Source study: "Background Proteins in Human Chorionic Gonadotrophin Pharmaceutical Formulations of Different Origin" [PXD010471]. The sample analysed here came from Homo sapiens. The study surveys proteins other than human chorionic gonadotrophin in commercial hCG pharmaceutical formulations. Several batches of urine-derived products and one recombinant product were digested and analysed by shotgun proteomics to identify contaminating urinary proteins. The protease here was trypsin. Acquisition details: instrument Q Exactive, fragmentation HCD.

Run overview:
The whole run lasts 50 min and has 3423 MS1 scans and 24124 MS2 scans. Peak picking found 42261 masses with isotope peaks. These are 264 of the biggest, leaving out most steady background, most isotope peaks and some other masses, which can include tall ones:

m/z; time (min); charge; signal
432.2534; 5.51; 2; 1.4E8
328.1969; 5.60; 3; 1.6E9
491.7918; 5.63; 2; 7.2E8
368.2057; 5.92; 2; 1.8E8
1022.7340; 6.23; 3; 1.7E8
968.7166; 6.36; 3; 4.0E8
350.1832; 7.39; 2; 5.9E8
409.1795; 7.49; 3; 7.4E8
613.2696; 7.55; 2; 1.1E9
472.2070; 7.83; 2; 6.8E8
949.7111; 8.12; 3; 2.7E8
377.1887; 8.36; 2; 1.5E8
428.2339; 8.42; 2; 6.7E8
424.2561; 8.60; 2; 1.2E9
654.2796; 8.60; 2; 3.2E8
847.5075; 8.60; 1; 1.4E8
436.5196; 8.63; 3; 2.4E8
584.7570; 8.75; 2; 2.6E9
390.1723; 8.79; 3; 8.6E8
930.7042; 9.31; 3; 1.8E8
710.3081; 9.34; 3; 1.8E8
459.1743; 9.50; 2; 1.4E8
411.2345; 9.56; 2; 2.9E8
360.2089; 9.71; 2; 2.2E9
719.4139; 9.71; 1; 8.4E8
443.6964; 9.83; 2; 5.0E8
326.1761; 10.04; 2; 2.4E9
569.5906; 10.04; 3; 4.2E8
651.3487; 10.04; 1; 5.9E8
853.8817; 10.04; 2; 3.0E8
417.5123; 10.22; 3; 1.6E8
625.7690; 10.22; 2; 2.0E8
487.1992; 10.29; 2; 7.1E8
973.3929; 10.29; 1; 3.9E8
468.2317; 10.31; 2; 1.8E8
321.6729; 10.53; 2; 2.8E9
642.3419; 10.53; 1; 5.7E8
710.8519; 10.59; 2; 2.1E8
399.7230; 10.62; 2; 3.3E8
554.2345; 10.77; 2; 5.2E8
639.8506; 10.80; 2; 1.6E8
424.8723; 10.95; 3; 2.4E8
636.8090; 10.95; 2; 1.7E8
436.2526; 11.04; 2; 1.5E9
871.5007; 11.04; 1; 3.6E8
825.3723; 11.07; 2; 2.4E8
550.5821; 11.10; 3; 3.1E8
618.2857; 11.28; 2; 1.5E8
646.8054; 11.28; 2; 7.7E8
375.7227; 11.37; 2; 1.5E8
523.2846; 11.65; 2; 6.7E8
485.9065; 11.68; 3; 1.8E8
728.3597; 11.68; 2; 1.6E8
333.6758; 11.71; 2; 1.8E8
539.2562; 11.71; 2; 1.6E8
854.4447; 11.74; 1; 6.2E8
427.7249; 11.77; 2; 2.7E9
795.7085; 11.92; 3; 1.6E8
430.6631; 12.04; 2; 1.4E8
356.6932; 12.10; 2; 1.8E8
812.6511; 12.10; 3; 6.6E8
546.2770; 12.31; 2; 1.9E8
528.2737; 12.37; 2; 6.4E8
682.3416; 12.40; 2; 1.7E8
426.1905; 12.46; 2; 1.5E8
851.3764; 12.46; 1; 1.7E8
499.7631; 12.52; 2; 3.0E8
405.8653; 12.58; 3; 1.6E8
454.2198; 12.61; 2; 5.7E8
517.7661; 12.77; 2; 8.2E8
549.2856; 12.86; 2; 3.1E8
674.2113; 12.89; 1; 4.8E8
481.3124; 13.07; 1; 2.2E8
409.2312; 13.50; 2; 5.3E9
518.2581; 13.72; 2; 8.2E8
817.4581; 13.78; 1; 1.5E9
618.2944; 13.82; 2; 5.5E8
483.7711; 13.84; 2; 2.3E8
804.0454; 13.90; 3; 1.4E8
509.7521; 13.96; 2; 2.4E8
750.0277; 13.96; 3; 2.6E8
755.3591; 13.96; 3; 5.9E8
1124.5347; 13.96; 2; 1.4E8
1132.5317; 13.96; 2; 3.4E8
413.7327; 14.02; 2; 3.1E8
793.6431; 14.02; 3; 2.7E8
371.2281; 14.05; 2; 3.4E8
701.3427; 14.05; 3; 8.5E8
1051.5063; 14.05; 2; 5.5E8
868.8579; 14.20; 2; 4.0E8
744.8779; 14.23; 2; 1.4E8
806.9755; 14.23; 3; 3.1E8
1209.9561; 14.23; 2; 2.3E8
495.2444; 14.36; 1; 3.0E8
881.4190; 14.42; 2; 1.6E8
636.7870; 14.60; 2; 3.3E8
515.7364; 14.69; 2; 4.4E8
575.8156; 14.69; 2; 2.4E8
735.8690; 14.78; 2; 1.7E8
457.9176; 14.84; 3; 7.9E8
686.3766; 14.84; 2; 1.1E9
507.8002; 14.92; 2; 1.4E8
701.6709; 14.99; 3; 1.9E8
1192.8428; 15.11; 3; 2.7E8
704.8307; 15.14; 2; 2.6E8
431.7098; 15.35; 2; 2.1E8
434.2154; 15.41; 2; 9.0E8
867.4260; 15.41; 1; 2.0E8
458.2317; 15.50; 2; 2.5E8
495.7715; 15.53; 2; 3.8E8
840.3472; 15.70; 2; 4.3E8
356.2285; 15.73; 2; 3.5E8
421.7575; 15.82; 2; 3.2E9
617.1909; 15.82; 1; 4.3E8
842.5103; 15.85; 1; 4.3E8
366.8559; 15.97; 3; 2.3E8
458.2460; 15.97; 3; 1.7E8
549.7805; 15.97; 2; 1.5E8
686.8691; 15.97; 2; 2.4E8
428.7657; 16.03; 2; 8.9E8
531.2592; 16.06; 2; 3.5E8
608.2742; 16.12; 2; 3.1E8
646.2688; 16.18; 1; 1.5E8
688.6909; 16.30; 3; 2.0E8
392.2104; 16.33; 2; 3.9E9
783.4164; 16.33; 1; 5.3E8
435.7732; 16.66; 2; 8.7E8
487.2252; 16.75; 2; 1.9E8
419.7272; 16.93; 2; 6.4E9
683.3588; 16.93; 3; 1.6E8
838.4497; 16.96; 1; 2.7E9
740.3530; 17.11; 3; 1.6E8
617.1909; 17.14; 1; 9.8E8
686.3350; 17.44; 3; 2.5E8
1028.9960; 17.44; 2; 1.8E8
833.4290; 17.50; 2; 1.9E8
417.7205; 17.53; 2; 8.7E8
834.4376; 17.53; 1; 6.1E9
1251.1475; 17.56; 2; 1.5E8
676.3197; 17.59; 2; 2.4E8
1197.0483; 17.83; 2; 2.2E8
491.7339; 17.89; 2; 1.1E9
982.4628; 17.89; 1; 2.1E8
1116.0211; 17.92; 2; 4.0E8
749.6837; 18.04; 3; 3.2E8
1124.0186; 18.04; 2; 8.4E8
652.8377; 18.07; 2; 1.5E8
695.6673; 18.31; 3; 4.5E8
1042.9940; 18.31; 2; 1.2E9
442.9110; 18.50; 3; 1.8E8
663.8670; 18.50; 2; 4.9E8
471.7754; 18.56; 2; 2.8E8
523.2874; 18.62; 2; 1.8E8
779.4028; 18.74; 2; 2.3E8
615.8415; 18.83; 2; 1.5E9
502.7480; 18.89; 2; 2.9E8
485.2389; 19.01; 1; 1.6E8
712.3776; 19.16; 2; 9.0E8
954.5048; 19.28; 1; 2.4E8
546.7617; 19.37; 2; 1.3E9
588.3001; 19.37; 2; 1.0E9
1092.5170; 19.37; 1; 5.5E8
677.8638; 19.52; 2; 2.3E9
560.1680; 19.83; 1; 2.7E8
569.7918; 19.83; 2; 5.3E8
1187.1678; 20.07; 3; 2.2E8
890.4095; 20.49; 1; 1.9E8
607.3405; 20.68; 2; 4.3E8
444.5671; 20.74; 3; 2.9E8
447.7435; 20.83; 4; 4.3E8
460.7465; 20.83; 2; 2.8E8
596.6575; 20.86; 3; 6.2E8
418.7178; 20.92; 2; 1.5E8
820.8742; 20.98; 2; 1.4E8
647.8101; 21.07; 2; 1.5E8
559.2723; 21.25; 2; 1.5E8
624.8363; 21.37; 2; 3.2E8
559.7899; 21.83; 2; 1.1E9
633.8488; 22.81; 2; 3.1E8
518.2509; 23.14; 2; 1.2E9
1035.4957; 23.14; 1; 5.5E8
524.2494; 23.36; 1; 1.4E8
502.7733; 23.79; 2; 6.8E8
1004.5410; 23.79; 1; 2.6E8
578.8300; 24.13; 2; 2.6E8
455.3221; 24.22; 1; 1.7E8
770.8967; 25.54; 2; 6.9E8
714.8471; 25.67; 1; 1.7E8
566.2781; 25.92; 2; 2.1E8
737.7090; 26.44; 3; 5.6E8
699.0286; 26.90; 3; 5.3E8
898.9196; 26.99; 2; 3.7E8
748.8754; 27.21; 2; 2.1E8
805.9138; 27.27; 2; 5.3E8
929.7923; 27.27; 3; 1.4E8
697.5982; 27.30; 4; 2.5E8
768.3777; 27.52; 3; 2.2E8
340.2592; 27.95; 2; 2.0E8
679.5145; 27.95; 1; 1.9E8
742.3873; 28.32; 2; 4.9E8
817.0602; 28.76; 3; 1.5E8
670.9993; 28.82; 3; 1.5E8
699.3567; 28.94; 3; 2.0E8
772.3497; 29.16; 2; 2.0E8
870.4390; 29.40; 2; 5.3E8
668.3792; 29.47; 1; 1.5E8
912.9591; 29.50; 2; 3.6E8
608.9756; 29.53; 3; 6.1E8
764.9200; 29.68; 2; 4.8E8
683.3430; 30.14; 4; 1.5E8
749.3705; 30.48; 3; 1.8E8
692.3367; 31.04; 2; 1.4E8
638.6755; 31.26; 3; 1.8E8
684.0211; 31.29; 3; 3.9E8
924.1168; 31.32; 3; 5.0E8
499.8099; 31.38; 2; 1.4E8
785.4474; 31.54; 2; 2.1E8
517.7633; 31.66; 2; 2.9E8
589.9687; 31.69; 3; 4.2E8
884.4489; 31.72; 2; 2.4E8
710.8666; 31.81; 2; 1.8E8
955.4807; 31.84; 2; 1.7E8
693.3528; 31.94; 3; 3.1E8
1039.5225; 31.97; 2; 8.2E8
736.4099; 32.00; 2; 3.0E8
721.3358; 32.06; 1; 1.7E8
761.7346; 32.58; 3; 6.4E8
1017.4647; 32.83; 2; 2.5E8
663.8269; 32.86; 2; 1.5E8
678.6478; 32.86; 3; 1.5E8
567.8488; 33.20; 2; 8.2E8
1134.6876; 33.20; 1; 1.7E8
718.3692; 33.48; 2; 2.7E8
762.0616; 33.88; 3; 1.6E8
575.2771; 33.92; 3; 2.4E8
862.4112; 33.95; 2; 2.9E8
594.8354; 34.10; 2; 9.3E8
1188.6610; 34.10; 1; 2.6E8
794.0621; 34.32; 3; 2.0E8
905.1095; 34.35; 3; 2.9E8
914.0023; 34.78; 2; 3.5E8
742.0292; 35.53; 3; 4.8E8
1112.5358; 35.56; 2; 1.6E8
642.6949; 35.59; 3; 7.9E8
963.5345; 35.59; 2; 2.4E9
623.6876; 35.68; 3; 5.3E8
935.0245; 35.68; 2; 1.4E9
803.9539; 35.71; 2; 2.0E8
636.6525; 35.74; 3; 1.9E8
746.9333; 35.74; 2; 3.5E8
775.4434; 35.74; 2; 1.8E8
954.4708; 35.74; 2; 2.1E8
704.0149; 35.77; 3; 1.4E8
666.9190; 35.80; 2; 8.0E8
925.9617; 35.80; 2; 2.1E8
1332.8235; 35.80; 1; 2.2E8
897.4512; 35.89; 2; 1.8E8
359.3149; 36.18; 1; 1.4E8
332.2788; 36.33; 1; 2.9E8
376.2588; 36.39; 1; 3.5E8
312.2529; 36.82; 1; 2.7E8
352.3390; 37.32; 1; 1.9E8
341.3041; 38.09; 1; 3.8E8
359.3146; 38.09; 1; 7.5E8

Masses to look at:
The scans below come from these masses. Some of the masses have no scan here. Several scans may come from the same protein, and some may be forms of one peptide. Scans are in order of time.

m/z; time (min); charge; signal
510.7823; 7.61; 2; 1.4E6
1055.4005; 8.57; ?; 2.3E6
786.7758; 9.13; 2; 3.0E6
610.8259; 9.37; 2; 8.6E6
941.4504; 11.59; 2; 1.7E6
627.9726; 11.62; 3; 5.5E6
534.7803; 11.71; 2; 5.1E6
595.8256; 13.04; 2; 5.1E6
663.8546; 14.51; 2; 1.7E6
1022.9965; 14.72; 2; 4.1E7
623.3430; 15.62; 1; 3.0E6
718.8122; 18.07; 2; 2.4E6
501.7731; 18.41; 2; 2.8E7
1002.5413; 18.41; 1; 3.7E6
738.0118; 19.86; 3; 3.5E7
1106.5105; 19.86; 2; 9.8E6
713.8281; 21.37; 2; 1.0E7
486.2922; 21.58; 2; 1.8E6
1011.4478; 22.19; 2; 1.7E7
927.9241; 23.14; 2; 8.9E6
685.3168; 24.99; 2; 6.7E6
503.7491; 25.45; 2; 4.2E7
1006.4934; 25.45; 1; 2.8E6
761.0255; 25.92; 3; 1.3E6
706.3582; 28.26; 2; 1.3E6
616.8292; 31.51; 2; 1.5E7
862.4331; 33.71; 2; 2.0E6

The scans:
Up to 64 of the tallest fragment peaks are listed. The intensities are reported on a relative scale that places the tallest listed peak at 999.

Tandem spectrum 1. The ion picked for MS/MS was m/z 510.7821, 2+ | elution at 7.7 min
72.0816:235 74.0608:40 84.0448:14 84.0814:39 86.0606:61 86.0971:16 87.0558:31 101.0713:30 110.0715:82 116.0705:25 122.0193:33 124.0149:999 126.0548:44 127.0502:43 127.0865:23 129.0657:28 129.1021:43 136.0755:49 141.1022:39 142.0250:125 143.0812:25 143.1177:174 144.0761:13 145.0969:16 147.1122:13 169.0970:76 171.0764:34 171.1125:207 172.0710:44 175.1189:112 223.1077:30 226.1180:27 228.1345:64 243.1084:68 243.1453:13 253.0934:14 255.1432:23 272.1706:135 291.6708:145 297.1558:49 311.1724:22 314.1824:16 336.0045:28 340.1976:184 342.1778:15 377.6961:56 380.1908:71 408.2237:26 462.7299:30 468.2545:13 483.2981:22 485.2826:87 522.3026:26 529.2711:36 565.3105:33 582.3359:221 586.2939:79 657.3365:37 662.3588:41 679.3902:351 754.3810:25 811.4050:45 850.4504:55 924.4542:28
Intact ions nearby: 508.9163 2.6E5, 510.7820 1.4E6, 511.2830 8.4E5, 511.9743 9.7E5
Fragment ions: 175.12: y1+, 485.28: y4+, 582.34: y5+, 291.67: y5++, 679.39: y6+, 340.20: y6++, 850.45: y8+, 171.11: b2+, 228.13: b3+, 342.18: b4+, 468.25: y4-NH3+, 565.31: y5-NH3+, 662.36: y6-NH3+, 143.12: a2+, 314.18: a4+, 101.07: internal-AG-CO, 129.07: internal-AG, 144.08: internal-GN-CO, 172.07: internal-GN, 243.11: internal-AGN, 311.17: internal-PNV, 408.22: internal-PPNV, 72.08: Imm-V, 87.06: Imm-N
Match: VAGNPPPNVR - 0.99
From: Tyrosine-protein kinase transmembrane receptor ROR2 (ROR2, Q01974)

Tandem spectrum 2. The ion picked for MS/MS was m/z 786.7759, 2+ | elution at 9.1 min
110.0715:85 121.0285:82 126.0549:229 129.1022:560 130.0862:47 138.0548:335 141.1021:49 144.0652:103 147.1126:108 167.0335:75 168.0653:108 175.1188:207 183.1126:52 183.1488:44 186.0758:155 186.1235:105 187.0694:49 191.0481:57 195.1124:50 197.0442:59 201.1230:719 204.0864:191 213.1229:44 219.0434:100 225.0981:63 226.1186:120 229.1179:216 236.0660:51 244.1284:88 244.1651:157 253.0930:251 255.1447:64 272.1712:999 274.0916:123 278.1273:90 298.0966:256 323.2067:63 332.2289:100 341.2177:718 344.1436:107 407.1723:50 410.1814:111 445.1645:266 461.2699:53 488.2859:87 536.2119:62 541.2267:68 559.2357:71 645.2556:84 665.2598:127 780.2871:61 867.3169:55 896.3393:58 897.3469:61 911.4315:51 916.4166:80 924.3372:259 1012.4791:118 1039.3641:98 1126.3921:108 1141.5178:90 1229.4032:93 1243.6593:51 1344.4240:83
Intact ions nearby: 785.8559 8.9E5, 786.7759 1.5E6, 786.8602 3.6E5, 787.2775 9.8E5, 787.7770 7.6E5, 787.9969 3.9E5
Fragment ions: 175.12: y1+, 278.13: y2+, 407.17: y3+, 536.21: y4+, 665.26: y5+, 780.29: y6+, 867.32: y7+, 924.34: y8+, 1039.36: y9+, 1126.39: y10+, 1229.40: y11+, 1344.42: y12+, 229.12: b2+, 344.14: b3+, 201.12: a2+
Match: DLDCSDGSDEEECR - 0.99
From: CD320 antigen (CD320, Q9NPF0)

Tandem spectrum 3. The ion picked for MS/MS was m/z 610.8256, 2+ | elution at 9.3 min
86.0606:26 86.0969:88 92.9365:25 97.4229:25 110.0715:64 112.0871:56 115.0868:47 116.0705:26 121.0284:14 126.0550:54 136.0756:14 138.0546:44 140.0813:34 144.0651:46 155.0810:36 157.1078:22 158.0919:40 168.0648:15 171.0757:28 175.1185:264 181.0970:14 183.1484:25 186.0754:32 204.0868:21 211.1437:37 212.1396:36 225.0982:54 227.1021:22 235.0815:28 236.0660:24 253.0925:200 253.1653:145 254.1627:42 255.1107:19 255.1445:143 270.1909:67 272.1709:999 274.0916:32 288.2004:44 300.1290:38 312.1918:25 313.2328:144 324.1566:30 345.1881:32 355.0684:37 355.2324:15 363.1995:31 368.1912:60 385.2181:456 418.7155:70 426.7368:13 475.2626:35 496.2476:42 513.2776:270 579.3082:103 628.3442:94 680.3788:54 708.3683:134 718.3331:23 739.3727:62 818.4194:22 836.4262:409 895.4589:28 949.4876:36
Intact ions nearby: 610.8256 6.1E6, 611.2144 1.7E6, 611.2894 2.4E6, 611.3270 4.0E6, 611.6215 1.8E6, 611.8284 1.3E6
Fragment ions: 175.12: y1+, 272.17: y2+, 513.28: y5+, 739.37: y7+, 836.43: y8+, 418.72: y8++, 270.19: b2+, 385.22: b3+, 708.37: b6+, 157.11: y1-H2O+, 158.09: y1-NH3+, 254.16: y2-H2O+, 255.14: y2-NH3+, 496.25: y5-NH3+, 818.42: y8-H2O+, 253.17: b2-NH3+, 368.19: b3-NH3+, 155.08: internal-PG, 227.10: internal-PE, 324.16: internal-PPE, 86.10: Imm-L/I, 112.09: Imm-R-NH3
Match: LRDPPEPGSPR - 0.99
From: Macrophage colony-stimulating factor 1 (CSF1, P09603)

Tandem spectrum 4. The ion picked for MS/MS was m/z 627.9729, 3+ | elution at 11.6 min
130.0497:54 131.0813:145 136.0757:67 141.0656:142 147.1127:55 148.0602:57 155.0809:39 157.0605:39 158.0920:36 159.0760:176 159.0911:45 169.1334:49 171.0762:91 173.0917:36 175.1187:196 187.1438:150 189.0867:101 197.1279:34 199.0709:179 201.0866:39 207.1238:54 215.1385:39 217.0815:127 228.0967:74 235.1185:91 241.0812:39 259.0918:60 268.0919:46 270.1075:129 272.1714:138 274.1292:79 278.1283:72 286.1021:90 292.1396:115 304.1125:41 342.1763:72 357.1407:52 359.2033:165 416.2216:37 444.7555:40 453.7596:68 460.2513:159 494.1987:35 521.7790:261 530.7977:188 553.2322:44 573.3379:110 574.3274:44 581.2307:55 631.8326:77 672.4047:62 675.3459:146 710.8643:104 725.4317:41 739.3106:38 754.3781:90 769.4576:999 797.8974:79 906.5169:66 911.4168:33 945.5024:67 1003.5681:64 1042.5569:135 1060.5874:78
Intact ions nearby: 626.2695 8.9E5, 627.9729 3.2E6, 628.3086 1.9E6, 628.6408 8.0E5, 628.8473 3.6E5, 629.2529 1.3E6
Fragment ions: 175.12: y1+, 359.20: y3+, 460.25: y4+, 573.34: y5+, 672.40: y6+, 769.46: y7+, 906.52: y8+, 453.76: y8++, 1003.57: y9+, 1060.59: y10+, 530.80: y10++, 631.83: y12++, 675.35: y13++, 710.86: y14++, 754.38: y15++, 797.90: y16++, 159.08: b2+, 158.09: y1-NH3+, 342.18: y3-NH3+, 444.76: y8-H2O++, 141.07: b2-H2O+, 270.11: b3-H2O+, 357.14: b4-H2O+, 131.08: a2+, 155.08: internal-GP, 169.13: internal-PV-CO, 187.14: internal-IT-CO, 189.09: internal-SE-CO, 197.13: internal-PV, 199.07: internal-SE-H2O, 207.12: internal-PH-CO, 215.14: internal-IT, 217.08: internal-SE, 235.12: internal-PH, 286.10: internal-SES-H2O, 292.14: internal-GPH, 304.11: internal-SES
Match: ASESSASSDGPHPVITPSR - 0.99
From: Mucin-20 (MUC20, Q8N307)

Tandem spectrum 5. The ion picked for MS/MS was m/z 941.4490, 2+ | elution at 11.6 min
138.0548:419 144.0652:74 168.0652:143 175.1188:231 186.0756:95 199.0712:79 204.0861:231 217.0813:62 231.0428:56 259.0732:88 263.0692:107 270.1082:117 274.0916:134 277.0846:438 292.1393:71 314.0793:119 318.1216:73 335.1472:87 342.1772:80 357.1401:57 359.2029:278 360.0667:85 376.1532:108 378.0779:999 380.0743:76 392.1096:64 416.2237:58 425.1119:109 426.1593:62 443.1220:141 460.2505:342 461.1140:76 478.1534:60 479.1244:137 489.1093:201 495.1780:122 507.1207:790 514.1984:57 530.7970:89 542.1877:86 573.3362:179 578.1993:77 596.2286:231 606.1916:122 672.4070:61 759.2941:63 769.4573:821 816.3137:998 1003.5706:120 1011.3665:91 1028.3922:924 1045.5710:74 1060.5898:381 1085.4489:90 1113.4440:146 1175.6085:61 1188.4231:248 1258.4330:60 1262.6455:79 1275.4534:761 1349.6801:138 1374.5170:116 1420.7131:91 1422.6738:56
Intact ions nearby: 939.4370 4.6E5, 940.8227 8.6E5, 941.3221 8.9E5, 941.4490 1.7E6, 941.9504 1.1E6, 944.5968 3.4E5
Same neutral mass as scan 4, in a different charge state and at about the same time. The peaks in common include that scan's y3+, y4+, y5+, y6+, y7+, y9+, y10+ and y10++.
Fragment ions: 175.12: y1+, 359.20: y3+, 460.25: y4+, 573.34: y5+, 672.41: y6+, 769.46: y7+, 1003.57: y9+, 1060.59: y10+, 530.80: y10++, 1175.61: y11+, 1262.65: y12+, 1349.68: y13+, 1420.71: y14+, 1113.44: b12+, 342.18: y3-NH3+, 270.11: b3-H2O+, 357.14: b4-H2O+, 1085.45: a12+, 292.14: internal-GPH
Match: ASESSASSDGPHPVITPSR - 0.99
From: Mucin-20 (MUC20, Q8N307)

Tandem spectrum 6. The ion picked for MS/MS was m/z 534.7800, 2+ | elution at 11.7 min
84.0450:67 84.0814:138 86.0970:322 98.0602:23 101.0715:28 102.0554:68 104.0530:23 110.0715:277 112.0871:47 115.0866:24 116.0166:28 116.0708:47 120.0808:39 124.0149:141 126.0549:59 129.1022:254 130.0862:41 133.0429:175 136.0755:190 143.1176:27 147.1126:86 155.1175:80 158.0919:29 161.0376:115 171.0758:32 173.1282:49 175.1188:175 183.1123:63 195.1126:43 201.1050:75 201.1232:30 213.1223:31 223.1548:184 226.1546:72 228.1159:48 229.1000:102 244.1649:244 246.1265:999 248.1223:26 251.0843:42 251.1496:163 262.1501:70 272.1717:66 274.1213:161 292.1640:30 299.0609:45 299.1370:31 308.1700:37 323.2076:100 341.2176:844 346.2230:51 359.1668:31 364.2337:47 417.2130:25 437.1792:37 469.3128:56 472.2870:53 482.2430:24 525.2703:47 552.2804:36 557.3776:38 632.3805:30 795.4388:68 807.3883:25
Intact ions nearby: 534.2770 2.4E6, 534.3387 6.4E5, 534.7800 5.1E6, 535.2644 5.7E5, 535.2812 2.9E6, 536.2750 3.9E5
Fragment ions: 147.11: y1+, 244.16: y2+, 341.22: y3+, 469.31: y4+, 632.38: y5+, 795.44: y6+, 274.12: b2+, 129.10: y1-H2O+, 130.09: y1-NH3+, 226.15: y2-H2O+, 323.21: y3-H2O+, 807.39: b6-H2O+, 133.04: a1+, 246.13: a2+, 195.11: internal-PP, 292.16: internal-YK, 552.28: internal-YYKP, 84.08: Imm-K-NH3, 86.10: Imm-L/I, 136.08: Imm-Y
Match: C[+57.0215]IYYKPPK - 0.99
From: Leukocyte-associated immunoglobulin-like receptor 1 (LAIR1, Q6GTX8)

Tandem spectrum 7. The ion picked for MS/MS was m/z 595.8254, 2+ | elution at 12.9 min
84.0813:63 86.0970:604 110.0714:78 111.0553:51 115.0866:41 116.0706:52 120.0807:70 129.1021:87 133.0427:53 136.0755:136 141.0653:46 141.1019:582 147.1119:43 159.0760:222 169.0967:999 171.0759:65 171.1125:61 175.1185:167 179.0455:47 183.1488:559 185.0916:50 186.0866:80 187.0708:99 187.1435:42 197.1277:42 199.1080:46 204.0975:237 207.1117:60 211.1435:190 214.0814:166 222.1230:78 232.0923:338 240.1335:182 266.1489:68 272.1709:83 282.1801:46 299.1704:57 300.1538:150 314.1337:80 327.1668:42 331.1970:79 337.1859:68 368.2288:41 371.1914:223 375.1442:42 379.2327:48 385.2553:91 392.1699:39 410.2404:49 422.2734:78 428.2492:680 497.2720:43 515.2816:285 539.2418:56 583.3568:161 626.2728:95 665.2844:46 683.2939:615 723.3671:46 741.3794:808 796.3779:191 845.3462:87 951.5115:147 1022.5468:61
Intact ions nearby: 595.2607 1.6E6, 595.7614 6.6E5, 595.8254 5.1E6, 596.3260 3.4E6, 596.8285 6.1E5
Fragment ions: 147.11: y1+, 331.20: y3+, 428.25: y4+, 515.28: y5+, 741.38: y7+, 371.19: y7++, 951.51: y9+, 1022.55: y10+, 169.10: b2+, 240.13: b3+, 337.19: b4+, 129.10: y1-H2O+, 410.24: y4-H2O+, 497.27: y5-H2O+, 723.37: y7-H2O+, 222.12: b3-H2O+, 141.10: a2+, 183.15: internal-PI-CO, 185.09: internal-SP, 211.14: internal-PI, 266.15: internal-PAP, 282.18: internal-API, 314.13: internal-PES, 379.23: internal-PAPI, 84.08: Imm-K-NH3, 86.10: Imm-L/I
Match: APAPIPESPPSK - 0.99
From: High affinity immunoglobulin alpha and immunoglobulin mu Fc receptor (FCAMR, Q8WWV6)

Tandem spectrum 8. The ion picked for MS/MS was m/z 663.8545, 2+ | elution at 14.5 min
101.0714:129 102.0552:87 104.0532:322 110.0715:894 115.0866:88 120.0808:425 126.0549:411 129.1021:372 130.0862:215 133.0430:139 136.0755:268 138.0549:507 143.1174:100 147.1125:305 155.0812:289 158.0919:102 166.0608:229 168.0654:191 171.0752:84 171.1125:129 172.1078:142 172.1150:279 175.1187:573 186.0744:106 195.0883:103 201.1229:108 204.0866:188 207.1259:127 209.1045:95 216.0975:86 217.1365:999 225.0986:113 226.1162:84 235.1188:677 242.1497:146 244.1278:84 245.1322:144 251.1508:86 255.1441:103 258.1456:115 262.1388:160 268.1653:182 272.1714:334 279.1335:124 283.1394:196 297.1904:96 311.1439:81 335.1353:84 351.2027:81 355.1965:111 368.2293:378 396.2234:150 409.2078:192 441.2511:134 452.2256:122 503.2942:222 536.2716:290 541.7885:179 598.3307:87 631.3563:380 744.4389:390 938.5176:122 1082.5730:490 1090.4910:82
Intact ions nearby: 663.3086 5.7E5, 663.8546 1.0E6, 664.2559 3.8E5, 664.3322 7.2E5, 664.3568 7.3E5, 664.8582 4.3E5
Fragment ions: 175.12: y1+, 503.29: y4+, 631.36: y5+, 744.44: y6+, 441.25: y7++, 938.52: y8+, 1082.57: y10+, 541.79: y10++, 598.33: y11++, 245.13: b2+, 158.09: y1-NH3+, 217.14: a2+, 258.15: internal-IGS, 101.07: Imm-Q, 104.05: Imm-M, 110.07: Imm-H
Match: MIGSGHLQSLQR - 0.99
From: Macrophage colony-stimulating factor 1 (CSF1, P09603)

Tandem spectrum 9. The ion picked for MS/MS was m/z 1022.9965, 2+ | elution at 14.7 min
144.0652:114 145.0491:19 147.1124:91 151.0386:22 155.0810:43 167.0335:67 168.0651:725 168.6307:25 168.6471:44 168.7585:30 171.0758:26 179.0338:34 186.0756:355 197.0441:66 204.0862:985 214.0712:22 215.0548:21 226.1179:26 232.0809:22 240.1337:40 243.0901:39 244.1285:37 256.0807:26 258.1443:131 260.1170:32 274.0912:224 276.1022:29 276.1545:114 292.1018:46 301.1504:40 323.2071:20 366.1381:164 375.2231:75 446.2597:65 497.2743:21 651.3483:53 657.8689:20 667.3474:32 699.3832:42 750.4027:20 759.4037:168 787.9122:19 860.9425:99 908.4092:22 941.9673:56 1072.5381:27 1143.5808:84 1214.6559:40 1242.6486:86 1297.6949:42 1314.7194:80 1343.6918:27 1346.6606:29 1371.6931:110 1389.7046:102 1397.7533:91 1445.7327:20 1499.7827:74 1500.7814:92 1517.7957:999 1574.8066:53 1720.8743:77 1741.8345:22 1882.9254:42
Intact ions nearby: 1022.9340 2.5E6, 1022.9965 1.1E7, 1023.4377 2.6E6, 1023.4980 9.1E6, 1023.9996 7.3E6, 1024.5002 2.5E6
Fragment ions: no ion series assigned
Match: no peptide assigned

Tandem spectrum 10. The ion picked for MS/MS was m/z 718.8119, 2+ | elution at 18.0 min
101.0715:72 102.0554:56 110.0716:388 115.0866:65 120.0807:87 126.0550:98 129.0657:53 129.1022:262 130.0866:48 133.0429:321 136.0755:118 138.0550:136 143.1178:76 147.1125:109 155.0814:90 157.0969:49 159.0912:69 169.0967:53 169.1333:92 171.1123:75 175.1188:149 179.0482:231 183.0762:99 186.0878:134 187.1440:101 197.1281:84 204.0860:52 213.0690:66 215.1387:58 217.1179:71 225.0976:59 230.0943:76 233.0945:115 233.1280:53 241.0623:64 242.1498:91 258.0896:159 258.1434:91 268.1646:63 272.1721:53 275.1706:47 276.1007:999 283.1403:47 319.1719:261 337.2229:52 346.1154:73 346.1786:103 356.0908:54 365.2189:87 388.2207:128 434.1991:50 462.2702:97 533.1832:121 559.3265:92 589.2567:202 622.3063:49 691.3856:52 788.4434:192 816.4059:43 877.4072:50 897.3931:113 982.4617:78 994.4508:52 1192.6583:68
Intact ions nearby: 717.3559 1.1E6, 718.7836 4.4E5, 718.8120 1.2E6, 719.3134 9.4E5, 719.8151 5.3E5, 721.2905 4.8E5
Fragment ions: 179.05: y1+, 276.10: y2+, 533.18: y4+, 897.39: y8+, 994.45: y9+, 186.09: b2+, 346.12: b3+, 258.09: y2-H2O+, 268.16: internal-PGL, 365.22: internal-PPGL, 462.27: internal-PPPGL, 559.33: internal-PPPPGL, 101.07: Imm-Q, 133.04: Imm-C(cam)
Match: GQC[+57.0215]PPPPGLPC[+57.0215]PC[+57.0215] - 0.99
From: CD320 antigen (CD320, Q9NPF0)

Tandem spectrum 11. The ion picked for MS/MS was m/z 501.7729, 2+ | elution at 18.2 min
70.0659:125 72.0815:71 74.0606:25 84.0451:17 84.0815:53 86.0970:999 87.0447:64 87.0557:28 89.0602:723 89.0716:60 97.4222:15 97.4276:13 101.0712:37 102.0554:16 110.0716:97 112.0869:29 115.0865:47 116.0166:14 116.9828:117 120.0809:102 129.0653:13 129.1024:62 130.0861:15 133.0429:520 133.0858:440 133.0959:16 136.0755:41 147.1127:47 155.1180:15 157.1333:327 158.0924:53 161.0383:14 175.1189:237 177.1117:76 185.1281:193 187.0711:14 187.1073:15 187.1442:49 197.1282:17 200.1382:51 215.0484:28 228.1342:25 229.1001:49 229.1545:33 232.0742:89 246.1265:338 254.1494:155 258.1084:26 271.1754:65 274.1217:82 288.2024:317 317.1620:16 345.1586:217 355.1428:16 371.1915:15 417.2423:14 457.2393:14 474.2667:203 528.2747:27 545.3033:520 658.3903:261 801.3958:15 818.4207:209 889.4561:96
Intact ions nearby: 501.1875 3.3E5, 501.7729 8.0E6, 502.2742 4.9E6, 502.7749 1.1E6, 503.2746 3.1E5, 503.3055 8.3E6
Fragment ions: 175.12: y1+, 288.20: y2+, 417.24: y3+, 474.27: y4+, 545.30: y5+, 658.39: y6+, 818.42: y7+, 889.46: y8+, 185.13: b2+, 345.16: b3+, 158.09: y1-NH3+, 271.18: y2-NH3+, 457.24: y4-NH3+, 528.27: y5-NH3+, 801.40: y7-NH3+, 157.13: a2+, 317.16: a3+, 101.07: internal-AG-CO, 129.07: internal-AG, 187.07: internal-GE, 232.07: internal-AC[+57.0215], 246.13: internal-C[+57.0215]L-CO, 258.11: internal-AGE, 274.12: internal-C[+57.0215]L, 371.19: internal-LAGE, 84.05: Imm-E-H2O, 86.10: Imm-L/I, 102.06: Imm-E, 112.09: Imm-R-NH3, 133.04: Imm-C(cam)
Match: LAC[+57.0215]LAGELR - 0.99
From: CD320 antigen (CD320, Q9NPF0)

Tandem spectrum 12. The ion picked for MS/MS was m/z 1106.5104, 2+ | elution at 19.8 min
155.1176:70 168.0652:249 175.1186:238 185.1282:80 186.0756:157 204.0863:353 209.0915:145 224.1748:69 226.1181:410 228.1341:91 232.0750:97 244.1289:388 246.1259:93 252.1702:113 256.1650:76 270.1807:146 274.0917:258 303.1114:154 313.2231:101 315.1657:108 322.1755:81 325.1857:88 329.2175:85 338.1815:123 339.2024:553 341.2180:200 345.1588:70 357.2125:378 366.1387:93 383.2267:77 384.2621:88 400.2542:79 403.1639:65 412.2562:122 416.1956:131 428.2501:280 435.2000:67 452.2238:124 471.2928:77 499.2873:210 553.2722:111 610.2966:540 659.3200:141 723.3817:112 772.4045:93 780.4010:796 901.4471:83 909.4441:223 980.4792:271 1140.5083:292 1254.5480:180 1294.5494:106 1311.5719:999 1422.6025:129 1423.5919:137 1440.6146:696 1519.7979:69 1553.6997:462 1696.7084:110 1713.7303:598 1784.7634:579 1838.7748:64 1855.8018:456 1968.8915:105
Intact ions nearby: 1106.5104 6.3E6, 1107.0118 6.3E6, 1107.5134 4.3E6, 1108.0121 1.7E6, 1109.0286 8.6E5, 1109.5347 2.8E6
Fragment ions: 175.12: y1+, 338.18: y2+, 452.22: y3+, 553.27: y4+, 610.30: y5+, 723.38: y6+, 780.40: y7+, 909.44: y8+, 980.48: y9+, 1140.51: y10+, 1254.55: y11+, 1311.57: y12+, 1440.61: y13+, 1553.70: y14+, 1713.73: y15+, 1784.76: y16+, 1855.80: y17+, 1968.89: y18+, 244.13: b2+, 357.21: b3+, 428.25: b4+, 499.29: b5+, 659.32: b6+, 772.40: b7+, 901.45: b8+, 435.20: y3-NH3+, 1294.55: y12-NH3+, 1422.60: y13-H2O+, 1423.59: y13-NH3+, 1696.71: y15-NH3+, 1838.77: y17-NH3+, 226.12: b2-H2O+, 339.20: b3-H2O+, 329.22: a3+, 400.25: a4+, 471.29: a5+, 185.13: internal-LA, 228.13: internal-GLG, 232.08: internal-AC[+57.0215], 256.17: internal-LAA, 303.11: internal-AAC[+57.0215], 313.22: internal-KLA, 345.16: internal-AC[+57.0215]L, 384.26: internal-KLAA, 403.16: internal-C[+57.0215]LE, 416.20: internal-LAAC[+57.0215]
Match: DKLAAC[+57.0215]LEGNC[+57.0215]AEGLGTNYR - 0.99
From: Prothrombin (F2, P00734)

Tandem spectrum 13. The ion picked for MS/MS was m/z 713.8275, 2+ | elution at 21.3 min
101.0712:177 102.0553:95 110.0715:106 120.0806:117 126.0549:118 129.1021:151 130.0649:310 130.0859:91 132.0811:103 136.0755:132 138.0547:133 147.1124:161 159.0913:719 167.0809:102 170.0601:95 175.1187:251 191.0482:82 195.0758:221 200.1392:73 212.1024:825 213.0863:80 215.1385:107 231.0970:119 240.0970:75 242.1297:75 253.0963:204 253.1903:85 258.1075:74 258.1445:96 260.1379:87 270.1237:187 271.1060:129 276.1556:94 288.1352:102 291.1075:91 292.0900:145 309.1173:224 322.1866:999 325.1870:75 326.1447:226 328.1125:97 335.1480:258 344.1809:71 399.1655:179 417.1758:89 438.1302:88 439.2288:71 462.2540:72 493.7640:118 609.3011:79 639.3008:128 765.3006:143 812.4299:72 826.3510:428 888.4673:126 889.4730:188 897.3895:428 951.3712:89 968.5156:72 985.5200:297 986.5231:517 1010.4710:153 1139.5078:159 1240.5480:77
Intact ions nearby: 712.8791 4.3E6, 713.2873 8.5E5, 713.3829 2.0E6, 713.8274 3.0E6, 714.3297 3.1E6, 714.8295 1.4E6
Fragment ions: 175.12: y1+, 322.19: y2+, 609.30: y5+, 826.35: y7+, 897.39: y8+, 1010.47: y9+, 1139.51: y10+, 1240.55: y11+, 288.14: b2+, 417.18: b3+, 270.12: b2-H2O+, 399.17: b3-H2O+, 260.14: a2+, 344.18: internal-TEL, 102.06: Imm-E, 120.08: Imm-F, 159.09: Imm-W
Match: WTELAGC[+57.0215]TADFR - 0.99
From: Vesicular integral-membrane protein VIP36 (LMAN2, Q12907)
Looks chimeric with: NPNLPPETVDSLK, 2+, precursor 712.38. Ions: 147.11: y1+, 212.10: b2+, 326.14: b3+, 439.23: b4+, 462.25: y4+, 888.47: y8+, 985.52: y9+

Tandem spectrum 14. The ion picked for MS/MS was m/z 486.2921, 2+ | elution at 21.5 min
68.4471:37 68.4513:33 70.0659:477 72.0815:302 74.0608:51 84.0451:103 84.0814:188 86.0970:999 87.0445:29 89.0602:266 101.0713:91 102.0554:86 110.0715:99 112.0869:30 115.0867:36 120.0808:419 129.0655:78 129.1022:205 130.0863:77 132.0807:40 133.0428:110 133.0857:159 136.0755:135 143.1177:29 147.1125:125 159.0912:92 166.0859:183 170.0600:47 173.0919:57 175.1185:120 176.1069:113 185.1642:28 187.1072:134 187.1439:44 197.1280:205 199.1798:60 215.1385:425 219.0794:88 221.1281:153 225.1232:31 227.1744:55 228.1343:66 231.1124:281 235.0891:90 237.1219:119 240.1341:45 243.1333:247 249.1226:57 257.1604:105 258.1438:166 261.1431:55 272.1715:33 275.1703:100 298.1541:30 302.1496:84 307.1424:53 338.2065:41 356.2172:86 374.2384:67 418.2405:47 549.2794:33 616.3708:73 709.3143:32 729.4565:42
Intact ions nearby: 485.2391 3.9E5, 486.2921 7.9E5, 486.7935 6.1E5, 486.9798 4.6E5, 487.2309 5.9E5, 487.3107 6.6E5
Fragment ions: 147.11: y1+, 275.17: y2+, 374.24: y3+, 616.37: y5+, 243.13: b2+, 356.22: b3+, 129.10: y1-H2O+, 130.09: y1-NH3+, 257.16: y2-H2O+, 258.14: y2-NH3+, 225.12: b2-H2O+, 338.21: b3-H2O+, 102.06: a1+, 215.14: a2+, 72.08: Imm-V, 84.05: Imm-E-H2O, 84.08: Imm-K-NH3, 86.10: Imm-L/I, 101.07: Imm-Q
Match: EILELVQK - 0.95
From: E3 ubiquitin-protein ligase RNF149 (RNF149, Q8NC42)

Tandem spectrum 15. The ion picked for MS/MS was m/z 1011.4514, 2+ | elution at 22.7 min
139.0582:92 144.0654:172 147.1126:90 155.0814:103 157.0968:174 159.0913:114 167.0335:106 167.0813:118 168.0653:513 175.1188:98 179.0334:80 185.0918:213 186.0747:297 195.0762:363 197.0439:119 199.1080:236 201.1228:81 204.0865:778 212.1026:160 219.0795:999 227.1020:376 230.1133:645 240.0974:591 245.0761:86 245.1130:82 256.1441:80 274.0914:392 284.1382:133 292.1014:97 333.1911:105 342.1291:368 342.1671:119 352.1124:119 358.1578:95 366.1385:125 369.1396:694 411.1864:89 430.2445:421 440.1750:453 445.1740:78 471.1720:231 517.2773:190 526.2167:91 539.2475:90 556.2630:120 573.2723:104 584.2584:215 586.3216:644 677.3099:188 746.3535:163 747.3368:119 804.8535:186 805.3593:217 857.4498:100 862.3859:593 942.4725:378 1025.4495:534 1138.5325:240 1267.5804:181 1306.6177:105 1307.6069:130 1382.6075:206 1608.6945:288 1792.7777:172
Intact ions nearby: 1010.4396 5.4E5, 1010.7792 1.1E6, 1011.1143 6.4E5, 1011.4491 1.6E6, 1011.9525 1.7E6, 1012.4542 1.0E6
Fragment ions: 147.11: y1+, 333.19: y2+, 430.24: y3+, 517.28: y4+, 677.31: y5+, 805.36: y6+, 862.39: y7+, 1025.45: y8+, 1138.53: y9+, 1267.58: y10+, 1382.61: y11+, 1608.69: y13+, 804.85: y13++, 1792.78: y15+, 230.11: b2+, 212.10: b2-H2O+, 342.13: internal-PED, 358.16: internal-DEL, 411.19: internal-PSPE, 471.17: internal-PEDE, 526.22: internal-PSPED, 584.26: internal-PEDEL, 159.09: Imm-W
Match: TQPSPEDELYGQC[+57.0215]SPWK - 0.99
From: Folate receptor gamma (FOLR3, P41439)

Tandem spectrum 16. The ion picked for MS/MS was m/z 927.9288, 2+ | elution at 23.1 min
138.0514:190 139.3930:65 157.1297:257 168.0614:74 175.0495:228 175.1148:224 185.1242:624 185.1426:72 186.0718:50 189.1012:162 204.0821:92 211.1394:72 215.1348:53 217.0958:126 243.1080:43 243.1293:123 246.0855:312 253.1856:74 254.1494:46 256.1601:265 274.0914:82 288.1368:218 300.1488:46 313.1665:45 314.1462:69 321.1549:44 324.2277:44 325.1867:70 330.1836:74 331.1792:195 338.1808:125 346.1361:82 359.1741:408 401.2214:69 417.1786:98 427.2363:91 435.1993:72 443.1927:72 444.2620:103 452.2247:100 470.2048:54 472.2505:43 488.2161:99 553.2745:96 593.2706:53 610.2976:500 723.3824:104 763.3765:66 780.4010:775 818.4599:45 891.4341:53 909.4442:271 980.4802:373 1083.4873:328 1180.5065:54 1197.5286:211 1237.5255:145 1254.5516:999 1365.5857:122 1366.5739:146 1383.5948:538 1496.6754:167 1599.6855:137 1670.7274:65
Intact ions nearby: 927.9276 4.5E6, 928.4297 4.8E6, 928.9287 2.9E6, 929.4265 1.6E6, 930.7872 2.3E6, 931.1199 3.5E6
Against scan 12, this peptide measures about 357.16 Da lighter. Shared peaks include scan 12's y2+, y3+, y4+, y5+, y6+, y7+, y8+ and y9+.
Fragment ions: 338.18: y2+, 452.22: y3+, 553.27: y4+, 610.30: y5+, 723.38: y6+, 780.40: y7+, 909.44: y8+, 980.48: y9+, 1083.49: y10+, 1197.53: y11+, 1254.55: y12+, 1383.59: y13+, 1496.68: y14+, 1599.69: y15+, 1670.73: y16+, 359.17: b4+, 321.15: y2-NH3+, 435.20: y3-NH3+, 593.27: y5-NH3+, 763.38: y7-NH3+, 891.43: y8-H2O+, 1180.51: y11-NH3+, 1237.53: y12-NH3+, 1365.59: y13-H2O+, 1366.57: y13-NH3+, 331.18: a4+, 288.14: internal-ACL, 417.18: internal-ACLE
Match: LAACLEGNCAEGLGTNYR - 0.99
From: Prothrombin (F2, P00734)

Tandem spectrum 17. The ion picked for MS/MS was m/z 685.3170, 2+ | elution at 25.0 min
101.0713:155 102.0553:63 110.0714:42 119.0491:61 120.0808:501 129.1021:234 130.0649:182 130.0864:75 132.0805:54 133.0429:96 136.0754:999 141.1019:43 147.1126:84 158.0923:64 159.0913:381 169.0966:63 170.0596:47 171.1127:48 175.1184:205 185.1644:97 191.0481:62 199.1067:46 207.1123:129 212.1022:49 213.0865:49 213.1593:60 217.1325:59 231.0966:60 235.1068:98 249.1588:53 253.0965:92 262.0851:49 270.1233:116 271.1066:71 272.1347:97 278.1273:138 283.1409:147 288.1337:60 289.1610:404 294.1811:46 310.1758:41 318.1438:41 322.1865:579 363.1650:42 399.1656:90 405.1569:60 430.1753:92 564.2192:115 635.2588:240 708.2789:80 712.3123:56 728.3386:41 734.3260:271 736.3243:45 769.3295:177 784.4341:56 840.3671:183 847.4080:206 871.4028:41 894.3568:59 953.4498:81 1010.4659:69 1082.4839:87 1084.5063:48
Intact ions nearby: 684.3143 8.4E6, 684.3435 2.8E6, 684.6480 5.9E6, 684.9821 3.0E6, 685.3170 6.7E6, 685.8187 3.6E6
Against scan 13, this peptide measures about 57.02 Da lighter. Recurring here: that scan's b2+, y1+ and y2+. Moved by the same mass: scan 13's y7+ to 769.33, y8+ to 840.37, y9+ to 953.45, y10+ to 1082.48.
Fragment ions: 175.12: y1+, 322.19: y2+, 712.31: y6+, 769.33: y7+, 840.37: y8+, 953.45: y9+, 1082.48: y10+, 288.13: b2+, 158.09: y1-NH3+, 270.12: b2-H2O+, 399.17: b3-H2O+, 262.09: internal-GCT, 102.06: Imm-E, 120.08: Imm-F, 159.09: Imm-W
Match: WTELAGCTADFR - 0.99
From: Vesicular integral-membrane protein VIP36 (LMAN2, Q12907)

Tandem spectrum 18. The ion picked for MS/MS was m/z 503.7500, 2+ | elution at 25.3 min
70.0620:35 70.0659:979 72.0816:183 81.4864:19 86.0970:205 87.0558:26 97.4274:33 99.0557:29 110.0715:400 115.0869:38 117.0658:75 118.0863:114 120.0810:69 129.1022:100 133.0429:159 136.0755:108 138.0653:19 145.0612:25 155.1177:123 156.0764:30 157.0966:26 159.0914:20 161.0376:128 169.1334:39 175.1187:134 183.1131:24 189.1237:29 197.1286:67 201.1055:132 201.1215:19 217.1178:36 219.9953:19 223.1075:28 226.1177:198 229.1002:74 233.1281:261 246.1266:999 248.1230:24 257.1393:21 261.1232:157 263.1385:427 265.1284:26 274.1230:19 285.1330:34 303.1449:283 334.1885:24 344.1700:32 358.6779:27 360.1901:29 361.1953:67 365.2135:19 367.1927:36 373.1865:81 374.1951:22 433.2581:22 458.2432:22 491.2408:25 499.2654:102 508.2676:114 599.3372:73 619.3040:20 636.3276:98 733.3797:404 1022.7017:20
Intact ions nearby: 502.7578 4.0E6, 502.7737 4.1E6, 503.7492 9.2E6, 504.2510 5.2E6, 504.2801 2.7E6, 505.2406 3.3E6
Fragment ions: 175.12: y1+, 361.20: y2+, 508.27: y3+, 636.33: y4+, 733.38: y5+, 367.19: y5++, 274.12: b2+, 344.17: y2-NH3+, 491.24: y3-NH3+, 619.30: y4-NH3+, 358.68: y5-NH3++, 133.04: a1+, 246.13: a2+, 226.12: internal-PQ, 373.19: internal-PQF, 70.07: Imm-P, 86.10: Imm-L/I, 120.08: Imm-F, 159.09: Imm-W
Match: C[+57.0215]IPQFWR - 0.98
From: Low-density lipoprotein receptor (LDLR, P01130)

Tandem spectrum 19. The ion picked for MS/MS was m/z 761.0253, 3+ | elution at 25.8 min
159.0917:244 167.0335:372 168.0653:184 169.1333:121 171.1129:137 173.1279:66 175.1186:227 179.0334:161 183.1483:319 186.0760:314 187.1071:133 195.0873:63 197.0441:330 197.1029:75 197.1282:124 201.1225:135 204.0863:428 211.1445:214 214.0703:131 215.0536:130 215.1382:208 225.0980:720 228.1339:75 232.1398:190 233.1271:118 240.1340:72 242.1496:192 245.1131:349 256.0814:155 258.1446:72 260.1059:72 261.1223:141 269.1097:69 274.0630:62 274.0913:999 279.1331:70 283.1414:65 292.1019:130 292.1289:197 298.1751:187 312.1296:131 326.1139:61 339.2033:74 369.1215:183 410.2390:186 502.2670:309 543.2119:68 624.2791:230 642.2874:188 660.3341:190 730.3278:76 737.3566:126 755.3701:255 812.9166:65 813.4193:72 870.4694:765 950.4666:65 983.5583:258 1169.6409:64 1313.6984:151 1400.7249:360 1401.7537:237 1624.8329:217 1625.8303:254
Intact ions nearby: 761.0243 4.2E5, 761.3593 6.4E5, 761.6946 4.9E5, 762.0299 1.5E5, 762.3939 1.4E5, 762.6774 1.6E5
Fragment ions: 175.12: y1+, 232.14: y2+, 660.33: y6+, 870.47: y8+, 983.56: y9+, 1169.64: y11+, 1313.70: y13+, 1400.72: y14+, 225.10: b2+, 312.13: b3+, 543.21: b6+, 642.29: b7+, 755.37: b8+, 624.28: b7-H2O+, 737.36: b8-H2O+, 197.10: a2+, 168.07: HexNAc-2H2O, 186.08: HexNAc-H2O, 204.09: HexNAc, 274.09: NeuAc-H2O, 292.10: NeuAc, 812.92: Y0++, 1624.83: Y0+, 171.11: internal-LG, 183.15: internal-LP-CO, 187.11: internal-SV, 211.14: internal-LP, 813.42: Y0++ M+1, 1625.83: Y0+ M+1
Match: SHSSGSVLPLGELEGR plus O-linked sugar of composition HexNAc1Hex1NeuAc1 (+656.228 Da), site not determined - 0.90
From: Macrophage colony-stimulating factor 1 (CSF1, P09603)

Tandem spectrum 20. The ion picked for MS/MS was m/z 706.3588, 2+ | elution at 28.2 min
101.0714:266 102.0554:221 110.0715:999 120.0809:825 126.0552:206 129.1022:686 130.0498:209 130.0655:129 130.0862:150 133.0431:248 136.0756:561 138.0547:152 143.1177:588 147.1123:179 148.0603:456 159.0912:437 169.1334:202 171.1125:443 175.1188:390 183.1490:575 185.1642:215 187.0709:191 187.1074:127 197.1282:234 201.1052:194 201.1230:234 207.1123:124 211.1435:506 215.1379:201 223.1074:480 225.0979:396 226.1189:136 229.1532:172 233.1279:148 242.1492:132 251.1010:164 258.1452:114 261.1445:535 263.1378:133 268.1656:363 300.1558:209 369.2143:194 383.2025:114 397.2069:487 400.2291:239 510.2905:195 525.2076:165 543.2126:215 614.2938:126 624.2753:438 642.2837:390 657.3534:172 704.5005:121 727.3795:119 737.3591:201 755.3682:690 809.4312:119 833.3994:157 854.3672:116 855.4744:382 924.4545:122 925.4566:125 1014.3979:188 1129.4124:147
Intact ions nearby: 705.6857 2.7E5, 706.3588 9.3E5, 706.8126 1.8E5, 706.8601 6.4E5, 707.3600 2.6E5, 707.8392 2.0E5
Fragment ions: 148.06: y1+, 261.14: y2+, 225.10: b2+, 543.21: b6+, 642.28: b7+, 755.37: b8+, 130.05: y1-H2O+, 525.21: b6-H2O+, 624.28: b7-H2O+, 737.36: b8-H2O+, 268.17: internal-PLG, 300.16: internal-LGE, 397.21: internal-PLGE, 510.29: internal-PLGEL, 102.06: Imm-E, 110.07: Imm-H
Match: SHSSGSVLPLGELE - 0.90
From: Macrophage colony-stimulating factor 1 (CSF1, P09603)

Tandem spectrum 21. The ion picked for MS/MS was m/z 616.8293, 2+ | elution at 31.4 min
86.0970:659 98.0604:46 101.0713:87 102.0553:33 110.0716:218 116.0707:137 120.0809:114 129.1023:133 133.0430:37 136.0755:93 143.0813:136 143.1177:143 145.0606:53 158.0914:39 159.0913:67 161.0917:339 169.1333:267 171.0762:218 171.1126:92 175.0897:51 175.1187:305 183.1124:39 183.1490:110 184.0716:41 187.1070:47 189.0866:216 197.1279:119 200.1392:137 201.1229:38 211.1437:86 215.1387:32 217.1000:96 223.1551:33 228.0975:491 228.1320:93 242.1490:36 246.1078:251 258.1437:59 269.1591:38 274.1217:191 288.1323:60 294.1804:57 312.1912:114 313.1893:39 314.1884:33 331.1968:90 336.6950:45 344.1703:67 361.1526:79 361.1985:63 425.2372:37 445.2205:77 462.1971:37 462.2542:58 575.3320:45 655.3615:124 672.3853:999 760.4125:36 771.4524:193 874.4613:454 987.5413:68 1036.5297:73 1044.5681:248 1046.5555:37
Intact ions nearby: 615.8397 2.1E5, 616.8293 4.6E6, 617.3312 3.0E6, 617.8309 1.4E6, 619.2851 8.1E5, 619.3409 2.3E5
Fragment ions: 175.12: y1+, 361.20: y2+, 462.25: y3+, 575.33: y4+, 672.39: y5+, 336.70: y5++, 771.45: y6+, 874.46: y7+, 987.54: y8+, 1044.57: y9+, 189.09: b2+, 246.11: b3+, 462.20: b5+, 158.09: y1-NH3+, 344.17: y2-NH3+, 445.22: y3-NH3+, 655.36: y5-NH3+, 171.08: b2-H2O+, 228.10: b3-H2O+, 161.09: a2+, 143.12: internal-GL-CO, 145.06: internal-SG, 169.13: internal-VP-CO, 171.11: internal-GL, 183.15: internal-PL-CO, 197.13: internal-VP, 211.14: internal-PL, 215.14: internal-LT, 217.10: internal-LC, 258.14: internal-SGL, 274.12: internal-GLC, 288.13: internal-TW, 294.18: internal-PLT-H2O, 312.19: internal-PLT, 361.15: internal-SGLC, 86.10: Imm-L/I, 159.09: Imm-W
Match: TSGLCVPLTWR - 0.99
From: CD320 antigen (CD320, Q9NPF0)

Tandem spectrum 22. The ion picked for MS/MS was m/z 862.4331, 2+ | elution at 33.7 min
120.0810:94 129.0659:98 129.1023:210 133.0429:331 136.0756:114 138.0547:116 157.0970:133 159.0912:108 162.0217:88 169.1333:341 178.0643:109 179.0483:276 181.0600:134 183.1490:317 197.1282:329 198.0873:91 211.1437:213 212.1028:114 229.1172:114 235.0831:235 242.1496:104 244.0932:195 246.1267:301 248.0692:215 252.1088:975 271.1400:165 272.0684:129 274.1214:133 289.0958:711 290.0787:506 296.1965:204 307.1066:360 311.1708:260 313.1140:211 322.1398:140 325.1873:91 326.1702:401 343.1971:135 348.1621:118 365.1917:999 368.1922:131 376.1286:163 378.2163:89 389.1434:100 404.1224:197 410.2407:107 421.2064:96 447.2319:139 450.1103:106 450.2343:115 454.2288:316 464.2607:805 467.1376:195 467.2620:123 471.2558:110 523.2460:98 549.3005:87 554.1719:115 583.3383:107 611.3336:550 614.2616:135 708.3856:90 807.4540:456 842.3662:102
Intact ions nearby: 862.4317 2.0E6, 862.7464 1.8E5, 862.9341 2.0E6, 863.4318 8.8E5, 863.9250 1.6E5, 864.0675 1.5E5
Fragment ions: 252.11: b2+, 365.19: b3+, 464.26: b4+, 611.33: b5+, 708.39: b6+, 807.45: b7+, 235.08: b2-NH3+, 348.16: b3-NH3+, 447.23: b4-NH3+, 583.34: a5+, 326.17: internal-PID, 404.12: internal-DQC[+57.0215], 454.23: internal-PIDQ, 614.26: internal-PIDQC[+57.0215], 120.08: Imm-F, 133.04: Imm-C(cam)
Match: NHIVFPVPIDQC[+57.0215]IDG - 0.65
From: Neutrophil gelatinase-associated lipocalin (LCN2, P80188), if the peptide is right

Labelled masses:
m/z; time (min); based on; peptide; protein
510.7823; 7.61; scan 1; VAGNPPPNVR; ROR2
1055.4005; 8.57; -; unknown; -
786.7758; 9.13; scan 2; DLDCSDGSDEEECR; CD320
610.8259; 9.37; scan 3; LRDPPEPGSPR; CSF1
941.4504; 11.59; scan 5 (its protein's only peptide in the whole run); ASESSASSDGPHPVITPSR; MUC20 (rests on one peptide)
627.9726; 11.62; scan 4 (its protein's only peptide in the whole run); ASESSASSDGPHPVITPSR; MUC20 (rests on one peptide)
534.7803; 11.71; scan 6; C[+57.0215]IYYKPPK; LAIR1
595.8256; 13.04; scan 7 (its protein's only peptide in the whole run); APAPIPESPPSK; FCAMR (rests on one peptide)
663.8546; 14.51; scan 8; MIGSGHLQSLQR; CSF1
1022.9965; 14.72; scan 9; unknown; -
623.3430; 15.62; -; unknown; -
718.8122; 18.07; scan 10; GQC[+57.0215]PPPPGLPC[+57.0215]PC[+57.0215]; CD320
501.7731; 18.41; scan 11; LAC[+57.0215]LAGELR; CD320
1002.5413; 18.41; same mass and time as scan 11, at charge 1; LAC[+57.0215]LAGELR; CD320
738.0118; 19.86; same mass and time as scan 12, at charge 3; DKLAAC[+57.0215]LEGNC[+57.0215]AEGLGTNYR; F2
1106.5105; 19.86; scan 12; DKLAAC[+57.0215]LEGNC[+57.0215]AEGLGTNYR; F2
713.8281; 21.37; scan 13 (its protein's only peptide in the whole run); WTELAGC[+57.0215]TADFR; LMAN2 (rests on one peptide)
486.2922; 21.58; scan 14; EILELVQK; RNF149
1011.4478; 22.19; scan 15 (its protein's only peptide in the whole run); TQPSPEDELYGQC[+57.0215]SPWK; FOLR3 (rests on one peptide)
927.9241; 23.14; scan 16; LAACLEGNCAEGLGTNYR; F2
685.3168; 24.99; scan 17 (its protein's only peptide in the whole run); WTELAGCTADFR; LMAN2 (rests on one peptide)
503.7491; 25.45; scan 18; C[+57.0215]IPQFWR; LDLR
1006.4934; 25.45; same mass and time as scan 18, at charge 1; C[+57.0215]IPQFWR; LDLR
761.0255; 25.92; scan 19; SHSSGSVLPLGELEGR and O-linked sugar of composition HexNAc1Hex1NeuAc1 (+656.228 Da), position not fixed by the fragments; CSF1
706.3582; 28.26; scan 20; SHSSGSVLPLGELE; CSF1
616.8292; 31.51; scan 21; TSGLCVPLTWR; CD320
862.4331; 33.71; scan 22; NHIVFPVPIDQC[+57.0215]IDG (uncertain); LCN2, if the peptide is right

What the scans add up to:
- Scans 2, 10, 11 and 21: 4 peptides of CD320 antigen (CD320, Q9NPF0). These scans cover residues 63-73, 77-90, 98-110 and 130-138 of its 282 residues.
- Scans 3, 8, 19 and 20: 4 peptides of Macrophage colony-stimulating factor 1 (CSF1, P09603). These scans cover residues 42-53, 394-404 and 428-443 of its 554 residues.
- Scans 12 and 16: 2 peptides of Prothrombin (F2, P00734). These scans cover residues 98-117 of its 622 residues.